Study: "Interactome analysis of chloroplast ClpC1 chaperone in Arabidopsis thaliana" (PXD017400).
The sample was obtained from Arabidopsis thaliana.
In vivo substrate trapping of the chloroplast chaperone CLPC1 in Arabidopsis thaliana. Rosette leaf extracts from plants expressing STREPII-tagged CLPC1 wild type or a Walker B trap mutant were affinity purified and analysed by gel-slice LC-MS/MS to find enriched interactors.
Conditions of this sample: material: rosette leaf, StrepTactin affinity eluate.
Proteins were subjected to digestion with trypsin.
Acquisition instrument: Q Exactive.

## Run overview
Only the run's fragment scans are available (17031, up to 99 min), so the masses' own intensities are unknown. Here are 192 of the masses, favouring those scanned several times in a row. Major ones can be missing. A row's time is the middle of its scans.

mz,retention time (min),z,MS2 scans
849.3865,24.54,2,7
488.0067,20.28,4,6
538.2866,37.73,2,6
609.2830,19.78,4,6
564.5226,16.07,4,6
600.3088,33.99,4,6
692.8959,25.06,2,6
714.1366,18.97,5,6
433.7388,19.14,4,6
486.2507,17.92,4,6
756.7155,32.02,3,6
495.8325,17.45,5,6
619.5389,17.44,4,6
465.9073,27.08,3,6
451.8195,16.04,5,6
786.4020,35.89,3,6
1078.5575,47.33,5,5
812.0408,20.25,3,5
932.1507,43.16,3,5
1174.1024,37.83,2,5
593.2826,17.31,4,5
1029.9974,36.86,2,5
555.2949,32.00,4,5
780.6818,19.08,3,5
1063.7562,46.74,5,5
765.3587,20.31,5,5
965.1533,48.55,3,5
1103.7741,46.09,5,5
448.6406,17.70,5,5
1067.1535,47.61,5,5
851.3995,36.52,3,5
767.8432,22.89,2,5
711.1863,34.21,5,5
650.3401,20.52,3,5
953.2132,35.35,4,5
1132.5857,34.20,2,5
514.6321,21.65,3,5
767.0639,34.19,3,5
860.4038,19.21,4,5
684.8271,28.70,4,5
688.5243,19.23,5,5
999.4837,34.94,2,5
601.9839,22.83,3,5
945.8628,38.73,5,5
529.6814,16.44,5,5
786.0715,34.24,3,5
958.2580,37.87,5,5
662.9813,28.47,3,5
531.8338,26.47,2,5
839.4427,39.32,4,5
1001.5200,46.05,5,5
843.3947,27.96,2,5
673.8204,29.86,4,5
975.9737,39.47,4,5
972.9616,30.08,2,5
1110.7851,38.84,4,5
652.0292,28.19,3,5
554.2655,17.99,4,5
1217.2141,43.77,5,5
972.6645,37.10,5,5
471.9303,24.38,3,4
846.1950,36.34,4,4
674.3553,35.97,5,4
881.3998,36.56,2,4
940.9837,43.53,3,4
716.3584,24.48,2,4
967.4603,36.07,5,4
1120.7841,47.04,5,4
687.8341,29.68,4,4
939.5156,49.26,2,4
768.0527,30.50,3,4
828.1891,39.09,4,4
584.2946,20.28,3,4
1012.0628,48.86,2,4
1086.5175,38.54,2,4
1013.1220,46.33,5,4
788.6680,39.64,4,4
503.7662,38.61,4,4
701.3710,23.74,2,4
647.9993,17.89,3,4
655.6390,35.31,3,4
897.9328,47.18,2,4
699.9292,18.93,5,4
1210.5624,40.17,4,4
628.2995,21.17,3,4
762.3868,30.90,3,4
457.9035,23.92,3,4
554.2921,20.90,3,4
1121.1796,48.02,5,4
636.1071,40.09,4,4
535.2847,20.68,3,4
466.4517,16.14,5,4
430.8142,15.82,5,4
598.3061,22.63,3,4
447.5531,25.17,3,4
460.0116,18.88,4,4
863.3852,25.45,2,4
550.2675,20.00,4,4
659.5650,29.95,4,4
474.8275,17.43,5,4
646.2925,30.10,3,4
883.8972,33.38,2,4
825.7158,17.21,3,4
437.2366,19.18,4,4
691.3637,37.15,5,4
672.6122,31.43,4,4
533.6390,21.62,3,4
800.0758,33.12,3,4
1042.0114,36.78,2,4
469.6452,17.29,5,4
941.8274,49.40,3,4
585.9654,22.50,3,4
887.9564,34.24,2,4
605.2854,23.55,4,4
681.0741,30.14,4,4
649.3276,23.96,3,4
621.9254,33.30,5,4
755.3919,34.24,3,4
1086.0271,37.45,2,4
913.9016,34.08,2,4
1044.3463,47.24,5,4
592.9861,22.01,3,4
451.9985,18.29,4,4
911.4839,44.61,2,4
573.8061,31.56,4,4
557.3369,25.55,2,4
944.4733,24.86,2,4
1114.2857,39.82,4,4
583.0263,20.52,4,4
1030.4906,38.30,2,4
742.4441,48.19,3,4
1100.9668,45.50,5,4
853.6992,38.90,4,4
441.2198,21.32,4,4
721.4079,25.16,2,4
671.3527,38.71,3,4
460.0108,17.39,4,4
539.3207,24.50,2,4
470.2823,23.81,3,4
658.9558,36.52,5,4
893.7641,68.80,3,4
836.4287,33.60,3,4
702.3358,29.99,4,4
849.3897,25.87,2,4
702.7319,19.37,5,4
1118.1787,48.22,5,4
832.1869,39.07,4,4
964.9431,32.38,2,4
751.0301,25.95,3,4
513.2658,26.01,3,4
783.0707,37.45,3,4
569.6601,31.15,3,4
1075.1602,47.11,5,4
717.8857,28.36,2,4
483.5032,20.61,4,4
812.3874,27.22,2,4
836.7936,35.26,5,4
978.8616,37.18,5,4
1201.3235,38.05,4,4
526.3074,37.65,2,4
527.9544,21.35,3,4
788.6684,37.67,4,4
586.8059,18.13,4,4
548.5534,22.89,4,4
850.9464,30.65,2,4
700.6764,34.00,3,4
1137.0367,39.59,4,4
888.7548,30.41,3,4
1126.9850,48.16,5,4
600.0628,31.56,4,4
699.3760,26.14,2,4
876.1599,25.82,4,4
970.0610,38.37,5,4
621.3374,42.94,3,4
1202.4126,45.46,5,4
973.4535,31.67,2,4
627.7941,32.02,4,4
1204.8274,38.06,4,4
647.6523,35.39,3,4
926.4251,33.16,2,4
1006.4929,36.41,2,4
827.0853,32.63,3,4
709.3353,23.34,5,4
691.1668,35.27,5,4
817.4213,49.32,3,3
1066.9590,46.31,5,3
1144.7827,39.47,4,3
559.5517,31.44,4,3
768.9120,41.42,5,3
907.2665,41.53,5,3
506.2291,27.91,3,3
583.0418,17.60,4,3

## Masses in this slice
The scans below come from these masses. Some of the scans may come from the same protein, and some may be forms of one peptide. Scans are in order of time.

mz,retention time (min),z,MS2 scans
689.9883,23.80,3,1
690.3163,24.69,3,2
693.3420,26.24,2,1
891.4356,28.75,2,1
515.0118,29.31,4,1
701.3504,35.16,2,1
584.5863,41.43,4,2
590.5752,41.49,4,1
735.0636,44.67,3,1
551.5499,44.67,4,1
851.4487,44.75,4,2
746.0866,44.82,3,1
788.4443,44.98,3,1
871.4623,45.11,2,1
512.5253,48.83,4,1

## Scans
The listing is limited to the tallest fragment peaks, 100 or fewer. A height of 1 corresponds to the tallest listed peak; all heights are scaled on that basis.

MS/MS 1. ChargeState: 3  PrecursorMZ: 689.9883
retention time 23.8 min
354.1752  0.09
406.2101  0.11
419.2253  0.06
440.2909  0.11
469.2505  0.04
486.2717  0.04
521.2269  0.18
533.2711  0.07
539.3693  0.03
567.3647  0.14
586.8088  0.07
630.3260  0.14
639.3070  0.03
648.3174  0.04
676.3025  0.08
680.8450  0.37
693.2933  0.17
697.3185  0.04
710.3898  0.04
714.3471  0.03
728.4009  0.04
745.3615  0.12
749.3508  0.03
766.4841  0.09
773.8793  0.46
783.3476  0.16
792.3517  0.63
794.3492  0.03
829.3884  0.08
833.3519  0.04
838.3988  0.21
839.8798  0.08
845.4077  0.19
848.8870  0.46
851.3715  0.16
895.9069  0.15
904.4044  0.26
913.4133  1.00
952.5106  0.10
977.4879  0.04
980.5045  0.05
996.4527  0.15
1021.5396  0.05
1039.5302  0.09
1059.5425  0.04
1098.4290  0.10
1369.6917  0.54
Top candidate: EIEISRLESC[+57.0215]GTC[+57.0215]NGSGAK [99%]
Annotation: 419.2253 is y(5), 533.2711 is y(6), 693.2933 is y(7), 794.3492 is y(8), 851.3715 is y(9), 1098.4290 is y(11), 792.3517 is y(15)++, 848.8870 is y(16)++, 913.4133 is y(17)++, 728.4009 is b(6), 833.3519 is y(9)-H2O, 783.3476 is y(15)-H2O++, 839.8798 is y(16)-H2O++, 904.4044 is y(17)-H2O++, 710.3898 is b(6)-H2O, 952.5106 is b(8)-H2O, 1039.5302 is b(9)-H2O, 486.2717 is internal-EISR

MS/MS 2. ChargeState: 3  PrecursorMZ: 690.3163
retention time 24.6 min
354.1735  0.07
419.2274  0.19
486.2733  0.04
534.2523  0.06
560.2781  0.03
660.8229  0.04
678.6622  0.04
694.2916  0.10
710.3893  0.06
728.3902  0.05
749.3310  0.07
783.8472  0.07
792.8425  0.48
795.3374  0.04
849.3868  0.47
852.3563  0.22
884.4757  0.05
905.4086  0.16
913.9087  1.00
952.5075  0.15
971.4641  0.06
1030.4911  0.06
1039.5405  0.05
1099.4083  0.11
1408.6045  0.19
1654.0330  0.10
Relative to scan 1, this peptide measures about 0.98 Da heavier. Recurring here: scan 1's b(6) and y(5). Shifted by that mass: scan 1's y(6) to 534.2523, y(7) to 694.2916, y(8) to 795.3374, y(9) to 852.3563, y(11) to 1099.4083.
Top candidate: EIEISRLESC[+57.0215]GTC[+57.0215]N[+0.9840]GSGAK [99%]
Annotation: 419.2274 is y(5), 534.2523 is y(6), 694.2916 is y(7), 795.3374 is y(8), 852.3563 is y(9), 1099.4083 is y(11), 749.3310 is y(14)++, 792.8425 is y(15)++, 849.3868 is y(16)++, 913.9087 is y(17)++, 728.3902 is b(6), 783.8472 is y(15)-H2O++, 905.4086 is y(17)-NH3++, 354.1735 is b(3)-H2O, 710.3893 is b(6)-H2O, 952.5075 is b(8)-H2O, 1039.5405 is b(9)-H2O, 486.2733 is internal-EISR

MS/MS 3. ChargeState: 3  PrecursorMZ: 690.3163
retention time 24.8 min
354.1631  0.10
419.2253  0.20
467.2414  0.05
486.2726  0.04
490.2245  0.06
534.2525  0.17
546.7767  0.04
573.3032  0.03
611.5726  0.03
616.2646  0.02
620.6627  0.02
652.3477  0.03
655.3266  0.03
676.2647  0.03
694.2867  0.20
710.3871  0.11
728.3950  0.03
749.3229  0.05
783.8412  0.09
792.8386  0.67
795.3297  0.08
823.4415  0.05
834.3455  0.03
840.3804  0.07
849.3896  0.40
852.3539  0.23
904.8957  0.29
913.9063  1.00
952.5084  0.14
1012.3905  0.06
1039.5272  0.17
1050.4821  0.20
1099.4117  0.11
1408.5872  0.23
Same precursor as scan 2 and at about the same time. Shared peaks include scan 2's y(7), y(8), y(9), y(11), y(14)++, y(15)++, y(16)++ and y(17)++.
Top candidate: EIEISRLESC[+57.0215]GTC[+57.0215]N[+0.9840]GSGAK [98%]
Annotation: 419.2253 is y(5), 534.2525 is y(6), 694.2867 is y(7), 795.3297 is y(8), 852.3539 is y(9), 1012.3905 is y(10), 1099.4117 is y(11), 749.3229 is y(14)++, 792.8386 is y(15)++, 849.3896 is y(16)++, 913.9063 is y(17)++, 728.3950 is b(6), 676.2647 is y(7)-H2O, 834.3455 is y(9)-H2O, 783.8412 is y(15)-H2O++, 840.3804 is y(16)-H2O++, 904.8957 is y(17)-H2O++, 354.1631 is b(3)-H2O, 467.2414 is b(4)-H2O, 710.3871 is b(6)-H2O, 952.5084 is b(8)-H2O, 1039.5272 is b(9)-H2O

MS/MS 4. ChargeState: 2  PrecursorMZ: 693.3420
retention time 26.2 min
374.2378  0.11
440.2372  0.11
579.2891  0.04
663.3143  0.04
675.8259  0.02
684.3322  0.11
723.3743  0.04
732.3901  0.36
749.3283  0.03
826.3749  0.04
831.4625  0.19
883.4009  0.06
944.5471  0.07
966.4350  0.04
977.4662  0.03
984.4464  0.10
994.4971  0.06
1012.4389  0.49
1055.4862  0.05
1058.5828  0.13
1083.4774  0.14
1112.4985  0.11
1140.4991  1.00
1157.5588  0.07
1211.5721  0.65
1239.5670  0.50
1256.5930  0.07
Top candidate: [+27.9949]-SLYDRYGEAGVK [70%] or S[+27.9949]LYDRYGEAGVK [20%]
Localization is not certain.
Annotation, taking the likeliest candidate: 374.2378 is y(4), 723.3743 is y(7), 440.2372 is y(8)++, 994.4971 is y(9), 1157.5588 is y(10), 579.2891 is y(10)++, 663.3143 is b(5), 826.3749 is b(6), 883.4009 is b(7), 1012.4389 is b(8), 1083.4774 is b(9), 1140.4991 is b(10), 1239.5670 is b(11), 977.4662 is y(9)-NH3, 984.4464 is a(8), 1055.4862 is a(9), 1112.4985 is a(10), 1211.5721 is a(11), 684.3322 is p-H2O++

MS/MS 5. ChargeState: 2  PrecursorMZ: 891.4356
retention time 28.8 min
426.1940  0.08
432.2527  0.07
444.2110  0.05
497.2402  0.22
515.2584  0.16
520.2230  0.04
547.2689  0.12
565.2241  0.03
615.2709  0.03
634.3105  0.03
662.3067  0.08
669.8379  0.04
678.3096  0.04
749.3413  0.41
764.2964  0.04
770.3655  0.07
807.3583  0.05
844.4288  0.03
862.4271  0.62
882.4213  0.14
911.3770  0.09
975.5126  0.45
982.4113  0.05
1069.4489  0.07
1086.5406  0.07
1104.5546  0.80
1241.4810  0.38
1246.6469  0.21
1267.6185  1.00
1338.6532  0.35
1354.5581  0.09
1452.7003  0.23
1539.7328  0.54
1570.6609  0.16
Top candidate: EISNAYEILSDDEKR [99%]
Annotation: 432.2527 is y(3), 662.3067 is y(5), 749.3413 is y(6), 862.4271 is y(7), 975.5126 is y(8), 1104.5546 is y(9), 1267.6185 is y(10), 634.3105 is y(10)++, 1338.6532 is y(11), 669.8379 is y(11)++, 1452.7003 is y(12), 1539.7328 is y(13), 770.3655 is y(13)++, 444.2110 is b(4), 678.3096 is b(6), 807.3583 is b(7), 844.4288 is y(7)-H2O, 1086.5406 is y(9)-H2O, 426.1940 is b(4)-H2O, 497.2402 is b(5)-H2O, 882.4213 is p-H2O++

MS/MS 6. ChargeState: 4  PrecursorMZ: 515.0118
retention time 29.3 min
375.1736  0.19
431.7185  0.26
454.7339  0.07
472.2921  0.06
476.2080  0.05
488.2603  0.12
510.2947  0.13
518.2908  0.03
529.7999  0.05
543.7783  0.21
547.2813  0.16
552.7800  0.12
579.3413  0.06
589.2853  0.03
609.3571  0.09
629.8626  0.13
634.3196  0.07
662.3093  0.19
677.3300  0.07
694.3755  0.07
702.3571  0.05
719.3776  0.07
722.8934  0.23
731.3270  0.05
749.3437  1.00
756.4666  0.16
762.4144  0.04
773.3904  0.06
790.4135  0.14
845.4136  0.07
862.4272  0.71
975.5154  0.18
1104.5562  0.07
Relative to scan 5, this peptide measures about 275.16 Da heavier. Recurring here: that scan's y(5), y(6), y(7), y(8), y(9) and y(10)++. Shifted by that mass: scan 5's b(4) to 719.3776 (b(6) here).
Top candidate: FKEISNAYEILSDDEKR [99%]
Annotation: 547.2813 is y(4), 662.3093 is y(5), 749.3437 is y(6), 375.1736 is y(6)++, 862.4272 is y(7), 431.7185 is y(7)++, 975.5154 is y(8), 488.2603 is y(8)++, 1104.5562 is y(9), 552.7800 is y(9)++, 634.3196 is y(10)++, 518.2908 is b(4), 719.3776 is b(6), 790.4135 is b(7), 731.3270 is y(6)-H2O, 845.4136 is y(7)-NH3, 543.7783 is y(9)-H2O++, 702.3571 is b(6)-NH3, 773.3904 is b(7)-NH3, 762.4144 is a(7)

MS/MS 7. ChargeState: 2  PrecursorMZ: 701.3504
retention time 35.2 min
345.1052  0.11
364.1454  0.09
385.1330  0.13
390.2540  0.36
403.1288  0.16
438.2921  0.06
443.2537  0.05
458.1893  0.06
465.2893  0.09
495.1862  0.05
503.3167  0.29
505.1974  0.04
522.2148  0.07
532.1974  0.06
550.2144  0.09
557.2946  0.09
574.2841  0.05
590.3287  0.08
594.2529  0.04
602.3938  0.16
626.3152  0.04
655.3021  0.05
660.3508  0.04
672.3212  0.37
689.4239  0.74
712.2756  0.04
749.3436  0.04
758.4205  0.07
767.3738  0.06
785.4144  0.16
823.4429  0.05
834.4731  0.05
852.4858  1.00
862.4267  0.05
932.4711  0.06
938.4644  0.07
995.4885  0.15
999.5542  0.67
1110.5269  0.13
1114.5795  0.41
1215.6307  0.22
Top candidate: ADTDFYSVLGVSK [99%]
Annotation: 503.3167 is y(5), 602.3938 is y(6), 689.4239 is y(7), 852.4858 is y(8), 999.5542 is y(9), 1114.5795 is y(10), 1215.6307 is y(11), 550.2144 is b(5), 834.4731 is y(8)-H2O, 385.1330 is b(4)-H2O, 532.1974 is b(5)-H2O

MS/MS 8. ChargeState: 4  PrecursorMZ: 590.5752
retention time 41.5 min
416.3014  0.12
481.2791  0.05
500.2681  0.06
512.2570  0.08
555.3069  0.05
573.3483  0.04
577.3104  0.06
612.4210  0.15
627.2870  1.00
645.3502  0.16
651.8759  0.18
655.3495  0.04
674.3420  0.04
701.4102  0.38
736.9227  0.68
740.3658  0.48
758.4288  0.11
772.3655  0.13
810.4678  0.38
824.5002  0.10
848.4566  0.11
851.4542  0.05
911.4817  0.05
Top candidate: RGGSPGDLFAVIEVIPDPVLKR + an aluminium ion in place of three protons (+23.958 Da) (site open) [40%] or other [60%]
Annotation: 416.3014 is y(3), 612.4210 is y(5), 848.4566 is y(7), 481.2791 is y(8)++, 651.8759 is y(11)++, 701.4102 is y(12)++, 736.9227 is y(13)++, 810.4678 is y(14)++, 512.2570 is b(6), 627.2870 is b(7), 740.3658 is b(8), 577.3104 is b(12)-NH3++

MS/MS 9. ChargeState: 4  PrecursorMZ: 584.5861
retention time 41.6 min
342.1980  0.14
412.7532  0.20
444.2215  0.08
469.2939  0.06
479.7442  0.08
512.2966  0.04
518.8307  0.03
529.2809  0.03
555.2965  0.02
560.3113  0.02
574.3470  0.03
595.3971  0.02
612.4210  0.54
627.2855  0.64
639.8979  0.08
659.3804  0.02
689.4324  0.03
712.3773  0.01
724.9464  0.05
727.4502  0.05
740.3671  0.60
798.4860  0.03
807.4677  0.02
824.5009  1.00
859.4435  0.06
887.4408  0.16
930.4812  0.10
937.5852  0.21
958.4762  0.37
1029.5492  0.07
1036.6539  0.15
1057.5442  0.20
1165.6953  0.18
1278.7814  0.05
Top candidate: RGGSPGDLFAVIEVIPDPVLKR [99%]
Annotation: 612.4210 is y(5), 727.4502 is y(6), 824.5009 is y(7), 412.7532 is y(7)++, 937.5852 is y(8), 469.2939 is y(8)++, 1036.6539 is y(9), 518.8307 is y(9)++, 1165.6953 is y(10), 1278.7814 is y(11), 639.8979 is y(11)++, 689.4324 is y(12)++, 724.9464 is y(13)++, 798.4860 is y(14)++, 627.2855 is b(7), 740.3671 is b(8), 887.4408 is b(9), 444.2215 is b(9)++, 958.4762 is b(10), 479.7442 is b(10)++, 1057.5442 is b(11), 529.2809 is b(11)++, 595.3971 is y(5)-NH3, 807.4677 is y(7)-NH3, 574.3470 is y(10)-H2O++, 712.3773 is a(8), 859.4435 is a(9), 930.4812 is a(10), 1029.5492 is a(11)

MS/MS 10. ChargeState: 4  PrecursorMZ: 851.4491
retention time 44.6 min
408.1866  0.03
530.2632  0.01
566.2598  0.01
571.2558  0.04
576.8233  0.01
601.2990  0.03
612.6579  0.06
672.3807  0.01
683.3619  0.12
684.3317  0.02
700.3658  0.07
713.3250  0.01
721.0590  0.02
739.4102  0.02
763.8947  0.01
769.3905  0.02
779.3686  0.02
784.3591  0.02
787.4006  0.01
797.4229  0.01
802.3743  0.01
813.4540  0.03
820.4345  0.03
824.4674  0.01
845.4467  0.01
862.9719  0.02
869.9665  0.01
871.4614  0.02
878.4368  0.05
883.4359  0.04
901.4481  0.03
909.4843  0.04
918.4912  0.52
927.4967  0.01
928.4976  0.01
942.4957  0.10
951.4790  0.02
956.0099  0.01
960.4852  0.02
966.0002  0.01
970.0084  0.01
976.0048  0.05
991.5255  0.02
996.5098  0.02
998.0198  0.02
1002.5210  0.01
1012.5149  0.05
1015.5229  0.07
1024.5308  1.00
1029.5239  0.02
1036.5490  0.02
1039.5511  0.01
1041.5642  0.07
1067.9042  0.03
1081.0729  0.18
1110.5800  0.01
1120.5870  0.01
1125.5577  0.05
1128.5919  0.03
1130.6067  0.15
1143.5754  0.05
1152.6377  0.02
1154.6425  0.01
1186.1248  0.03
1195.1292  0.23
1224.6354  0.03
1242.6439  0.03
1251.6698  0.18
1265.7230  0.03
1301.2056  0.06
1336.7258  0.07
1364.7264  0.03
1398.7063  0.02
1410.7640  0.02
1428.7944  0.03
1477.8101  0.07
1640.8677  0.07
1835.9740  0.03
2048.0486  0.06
Top candidate: GGSPGDLFAVIEVIPDPVLKRDDTNILYTC[+57.0215]K [99%]
Annotation: 571.2558 is y(4), 797.4229 is y(6), 1012.5149 is y(8), 763.8947 is y(12)++, 820.4345 is y(13)++, 869.9665 is y(14)++, 1835.9740 is y(15), 918.4912 is y(15)++, 612.6579 is y(15)+++, 976.0048 is y(16)++, 2048.0486 is y(17), 1024.5308 is y(17)++, 683.3619 is y(17)+++, 1081.0729 is y(18)++, 1130.6067 is y(19)++, 1195.1292 is y(20)++, 1251.6698 is y(21)++, 1301.2056 is y(22)++, 1336.7258 is y(23)++, 1067.9042 is y(28)+++, 802.3743 is b(9), 901.4481 is b(10), 1143.5754 is b(12), 1242.6439 is b(13), 909.4843 is y(15)-H2O++, 1015.5229 is y(17)-H2O++, 1186.1248 is y(20)-H2O++, 566.2598 is b(7)-H2O, 713.3250 is b(8)-H2O, 784.3591 is b(9)-H2O, 883.4359 is b(10)-H2O, 996.5098 is b(11)-H2O, 1125.5577 is b(12)-H2O, 1224.6354 is b(13)-H2O, 530.2632 is internal-PGDLF, 601.2990 is internal-PGDLFA

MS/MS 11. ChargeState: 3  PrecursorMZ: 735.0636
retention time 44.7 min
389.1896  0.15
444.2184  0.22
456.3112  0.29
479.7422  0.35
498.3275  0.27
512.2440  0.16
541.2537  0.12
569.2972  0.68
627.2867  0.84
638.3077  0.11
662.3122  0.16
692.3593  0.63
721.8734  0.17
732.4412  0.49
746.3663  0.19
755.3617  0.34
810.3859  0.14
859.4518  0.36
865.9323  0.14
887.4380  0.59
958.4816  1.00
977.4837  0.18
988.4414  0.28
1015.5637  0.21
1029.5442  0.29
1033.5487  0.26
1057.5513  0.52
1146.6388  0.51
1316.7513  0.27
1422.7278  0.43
Top candidate: RGGSPGDLFAVIEVIPDPVLK and an aluminium ion in place of three protons (+23.958 Da), position not fixed by the fragments [40%] or other [60%]
Annotation: 456.3112 is y(4), 692.3593 is y(6), 1033.5487 is y(9), 1146.6388 is y(10), 1316.7513 is y(12), 627.2867 is b(7), 887.4380 is b(9), 444.2184 is b(9)++, 958.4816 is b(10), 479.7422 is b(10)++, 1057.5513 is b(11), 865.9323 is b(17)-NH3++, 1029.5442 is a(11)

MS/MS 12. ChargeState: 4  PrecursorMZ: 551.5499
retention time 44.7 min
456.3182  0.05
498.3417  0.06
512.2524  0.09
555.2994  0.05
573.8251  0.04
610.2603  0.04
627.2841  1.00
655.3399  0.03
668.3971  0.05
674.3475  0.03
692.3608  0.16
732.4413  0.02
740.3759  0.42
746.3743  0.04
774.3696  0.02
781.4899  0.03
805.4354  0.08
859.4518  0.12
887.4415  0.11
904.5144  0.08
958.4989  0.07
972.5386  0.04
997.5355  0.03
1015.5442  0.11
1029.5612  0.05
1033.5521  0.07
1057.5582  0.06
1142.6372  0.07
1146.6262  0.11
Against scan 9, the neutral mass is about 132.14 Da lighter. Shared peaks include that scan's b(7), b(8), b(9) and b(11). Moved by the same mass: scan 9's y(7) to 692.3608 (y(6) here), y(8) to 805.4354 (y(7) here), y(9) to 904.5144 (y(8) here), y(10) to 1033.5521 (y(9) here), y(11) to 1146.6262 (y(10) here).
Top candidate: RGGSPGDLFAVIEVIPDPVLK, carrying an aluminium ion in place of three protons (+23.958 Da) at an undetermined site [90%]
Annotation: 456.3182 is y(4), 692.3608 is y(6), 805.4354 is y(7), 904.5144 is y(8), 1033.5521 is y(9), 1146.6262 is y(10), 573.8251 is y(10)++, 512.2524 is b(6), 627.2841 is b(7), 740.3759 is b(8), 887.4415 is b(9), 1057.5582 is b(11), 674.3475 is y(6)-H2O, 1015.5442 is y(9)-H2O, 958.4989 is y(18)-NH3++, 610.2603 is b(7)-NH3

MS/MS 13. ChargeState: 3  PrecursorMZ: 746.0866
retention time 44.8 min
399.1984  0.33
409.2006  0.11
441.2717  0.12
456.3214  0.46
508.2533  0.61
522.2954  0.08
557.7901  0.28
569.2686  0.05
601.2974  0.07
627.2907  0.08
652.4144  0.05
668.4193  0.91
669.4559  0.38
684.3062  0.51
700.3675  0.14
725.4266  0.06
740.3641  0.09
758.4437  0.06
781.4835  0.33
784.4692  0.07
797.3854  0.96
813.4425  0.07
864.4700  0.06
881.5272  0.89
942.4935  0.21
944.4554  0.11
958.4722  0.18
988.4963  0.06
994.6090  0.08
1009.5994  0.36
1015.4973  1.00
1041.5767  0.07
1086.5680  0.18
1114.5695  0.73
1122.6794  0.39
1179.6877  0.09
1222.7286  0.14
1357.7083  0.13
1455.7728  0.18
Top candidate: [+57.0215]-RGGSPGDLFAVIEVIPDPVLK [25%] or RGGSPGD[+57.0215]LFAVIEVIPDPVLK [10%] or other [65%]
Localization is not certain.
Annotation, taking the likeliest candidate: 456.3214 is y(4), 781.4835 is y(7), 1009.5994 is y(9), 1122.6794 is y(10), 569.2686 is b(6), 684.3062 is b(7), 797.3854 is b(8), 399.1984 is b(8)++, 944.4554 is b(9), 1015.4973 is b(10), 508.2533 is b(10)++, 1114.5695 is b(11), 557.7901 is b(11)++, 1455.7728 is b(14), 1086.5680 is a(11), 441.2717 is internal-VIEV, 522.2954 is internal-PDPVL, 601.2974 is internal-PGDLFA

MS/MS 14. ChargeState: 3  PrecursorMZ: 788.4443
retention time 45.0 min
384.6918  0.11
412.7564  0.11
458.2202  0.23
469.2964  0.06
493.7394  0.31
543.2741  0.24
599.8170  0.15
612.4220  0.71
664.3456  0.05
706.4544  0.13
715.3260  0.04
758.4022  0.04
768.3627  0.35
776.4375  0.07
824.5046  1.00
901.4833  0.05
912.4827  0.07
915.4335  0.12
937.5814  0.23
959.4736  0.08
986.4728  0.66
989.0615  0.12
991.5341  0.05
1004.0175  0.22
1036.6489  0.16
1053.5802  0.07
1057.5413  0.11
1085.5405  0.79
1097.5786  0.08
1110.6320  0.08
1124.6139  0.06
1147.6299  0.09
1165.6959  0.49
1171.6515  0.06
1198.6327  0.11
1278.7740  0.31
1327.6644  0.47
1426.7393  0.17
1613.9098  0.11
Top candidate: RGGS[+27.9949]PGDLFAVIEVIPDPVLKR [20%] or [+27.9949]-RGGSPGDLFAVIEVIPDPVLKR [10%] or other [70%]
Localization is not certain.
Annotation, taking the likeliest candidate: 612.4220 is y(5), 824.5046 is y(7), 412.7564 is y(7)++, 937.5814 is y(8), 469.2964 is y(8)++, 1036.6489 is y(9), 1165.6959 is y(10), 1278.7740 is y(11), 768.3627 is b(8), 384.6918 is b(8)++, 915.4335 is b(9), 458.2202 is b(9)++, 986.4728 is b(10), 493.7394 is b(10)++, 1085.5405 is b(11), 543.2741 is b(11)++, 1198.6327 is b(12), 599.8170 is b(12)++, 1327.6644 is b(13), 664.3456 is b(13)++, 1426.7393 is b(14), 1057.5413 is a(11)

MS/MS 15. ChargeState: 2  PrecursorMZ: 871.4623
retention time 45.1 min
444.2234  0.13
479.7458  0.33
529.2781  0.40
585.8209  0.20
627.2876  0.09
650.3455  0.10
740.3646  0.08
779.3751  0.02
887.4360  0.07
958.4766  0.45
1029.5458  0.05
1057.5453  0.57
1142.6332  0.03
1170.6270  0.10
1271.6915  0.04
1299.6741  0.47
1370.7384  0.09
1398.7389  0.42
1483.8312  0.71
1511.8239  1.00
Relative to scan 9, this peptide measures about 593.41 Da lighter. The peaks in common include scan 9's b(7), b(8), b(9), b(9)++, b(10), b(10)++, b(11) and b(11)++.
Top candidate: RGGSPGDLFAVIEVIPD [99%]
Annotation: 627.2876 is b(7), 740.3646 is b(8), 887.4360 is b(9), 444.2234 is b(9)++, 958.4766 is b(10), 479.7458 is b(10)++, 1057.5453 is b(11), 529.2781 is b(11)++, 1170.6270 is b(12), 585.8209 is b(12)++, 1299.6741 is b(13), 650.3455 is b(13)++, 1398.7389 is b(14), 1511.8239 is b(15), 1029.5458 is a(11), 1142.6332 is a(12), 1370.7384 is a(14), 1483.8312 is a(15)

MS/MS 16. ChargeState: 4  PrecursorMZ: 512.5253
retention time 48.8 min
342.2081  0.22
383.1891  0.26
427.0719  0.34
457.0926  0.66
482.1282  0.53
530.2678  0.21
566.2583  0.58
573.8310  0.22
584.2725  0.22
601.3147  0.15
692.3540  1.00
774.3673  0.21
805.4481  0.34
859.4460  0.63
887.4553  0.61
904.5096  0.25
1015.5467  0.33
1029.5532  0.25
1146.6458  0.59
Top candidate: GGSPGDLFAVIEVIPDPVLK with an aluminium ion in place of three protons (+23.958 Da) (unlocalised) [40%] or other [60%]
Annotation: 692.3540 is y(6), 805.4481 is y(7), 904.5096 is y(8), 1146.6458 is y(10), 573.8310 is y(10)++, 584.2725 is b(7), 1015.5467 is y(9)-H2O, 566.2583 is b(7)-H2O, 342.2081 is internal-VIE, 530.2678 is internal-PGDLF

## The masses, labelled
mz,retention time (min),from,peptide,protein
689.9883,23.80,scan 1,EIEISRLESC[+57.0215]GTC[+57.0215]NGSGAK,Uncharacterized protein (A0A5S9Y0X2)
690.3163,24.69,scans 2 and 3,EIEISRLESC[+57.0215]GTC[+57.0215]N[+0.9840]GSGAK,Uncharacterized protein (A0A5S9Y0X2)
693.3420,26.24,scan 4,[+27.9949]-SLYDRYGEAGVK (site uncertain),Uncharacterized protein (A0A5S9Y0X2)
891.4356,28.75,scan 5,EISNAYEILSDDEKR,Uncharacterized protein (A0A5S9Y0X2)
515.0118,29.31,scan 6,FKEISNAYEILSDDEKR,Uncharacterized protein (A0A5S9Y0X2)
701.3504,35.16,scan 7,ADTDFYSVLGVSK,Uncharacterized protein (A0A5S9Y0X2)
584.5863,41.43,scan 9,RGGSPGDLFAVIEVIPDPVLKR,Uncharacterized protein (A0A5S9Y0X2)
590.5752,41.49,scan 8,"RGGSPGDLFAVIEVIPDPVLKR, carrying an aluminium ion in place of three protons (+23.958 Da) at an undetermined site (only a guess)","Uncharacterized protein (A0A5S9Y0X2), if the peptide is right"
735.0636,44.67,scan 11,"RGGSPGDLFAVIEVIPDPVLK plus an aluminium ion in place of three protons (+23.958 Da), site not determined (only a guess)","Uncharacterized protein (A0A5S9Y0X2), if the peptide is right"
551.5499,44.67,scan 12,"RGGSPGDLFAVIEVIPDPVLK plus an aluminium ion in place of three protons (+23.958 Da), site not determined",Uncharacterized protein (A0A5S9Y0X2)
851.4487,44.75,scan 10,GGSPGDLFAVIEVIPDPVLKRDDTNILYTC[+57.0215]K,Uncharacterized protein (A0A5S9Y0X2)
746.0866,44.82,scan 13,[+57.0215]-RGGSPGDLFAVIEVIPDPVLK (only a guess),"Uncharacterized protein (A0A5S9Y0X2), if the peptide is right"
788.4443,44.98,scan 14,RGGS[+27.9949]PGDLFAVIEVIPDPVLKR (only a guess),"Uncharacterized protein (A0A5S9Y0X2), if the peptide is right"
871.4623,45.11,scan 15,RGGSPGDLFAVIEVIPD,Uncharacterized protein (A0A5S9Y0X2)
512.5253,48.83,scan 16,GGSPGDLFAVIEVIPDPVLK with an aluminium ion in place of three protons (+23.958 Da) (unlocalised) (only a guess),"Uncharacterized protein (A0A5S9Y0X2), if the peptide is right"

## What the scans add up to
- Scans 1, 2, 3, 4, 5, 6, 7, 9, 10, 12 and 15: 9 peptides of Uncharacterized protein (C24_LOCUS20762, A0A5S9Y0X2). These scans cover residues 101-113, 145-173, 240-258 and 345-376 of its 466 residues. Scans 8, 11, 13, 14 and 16 may belong here too.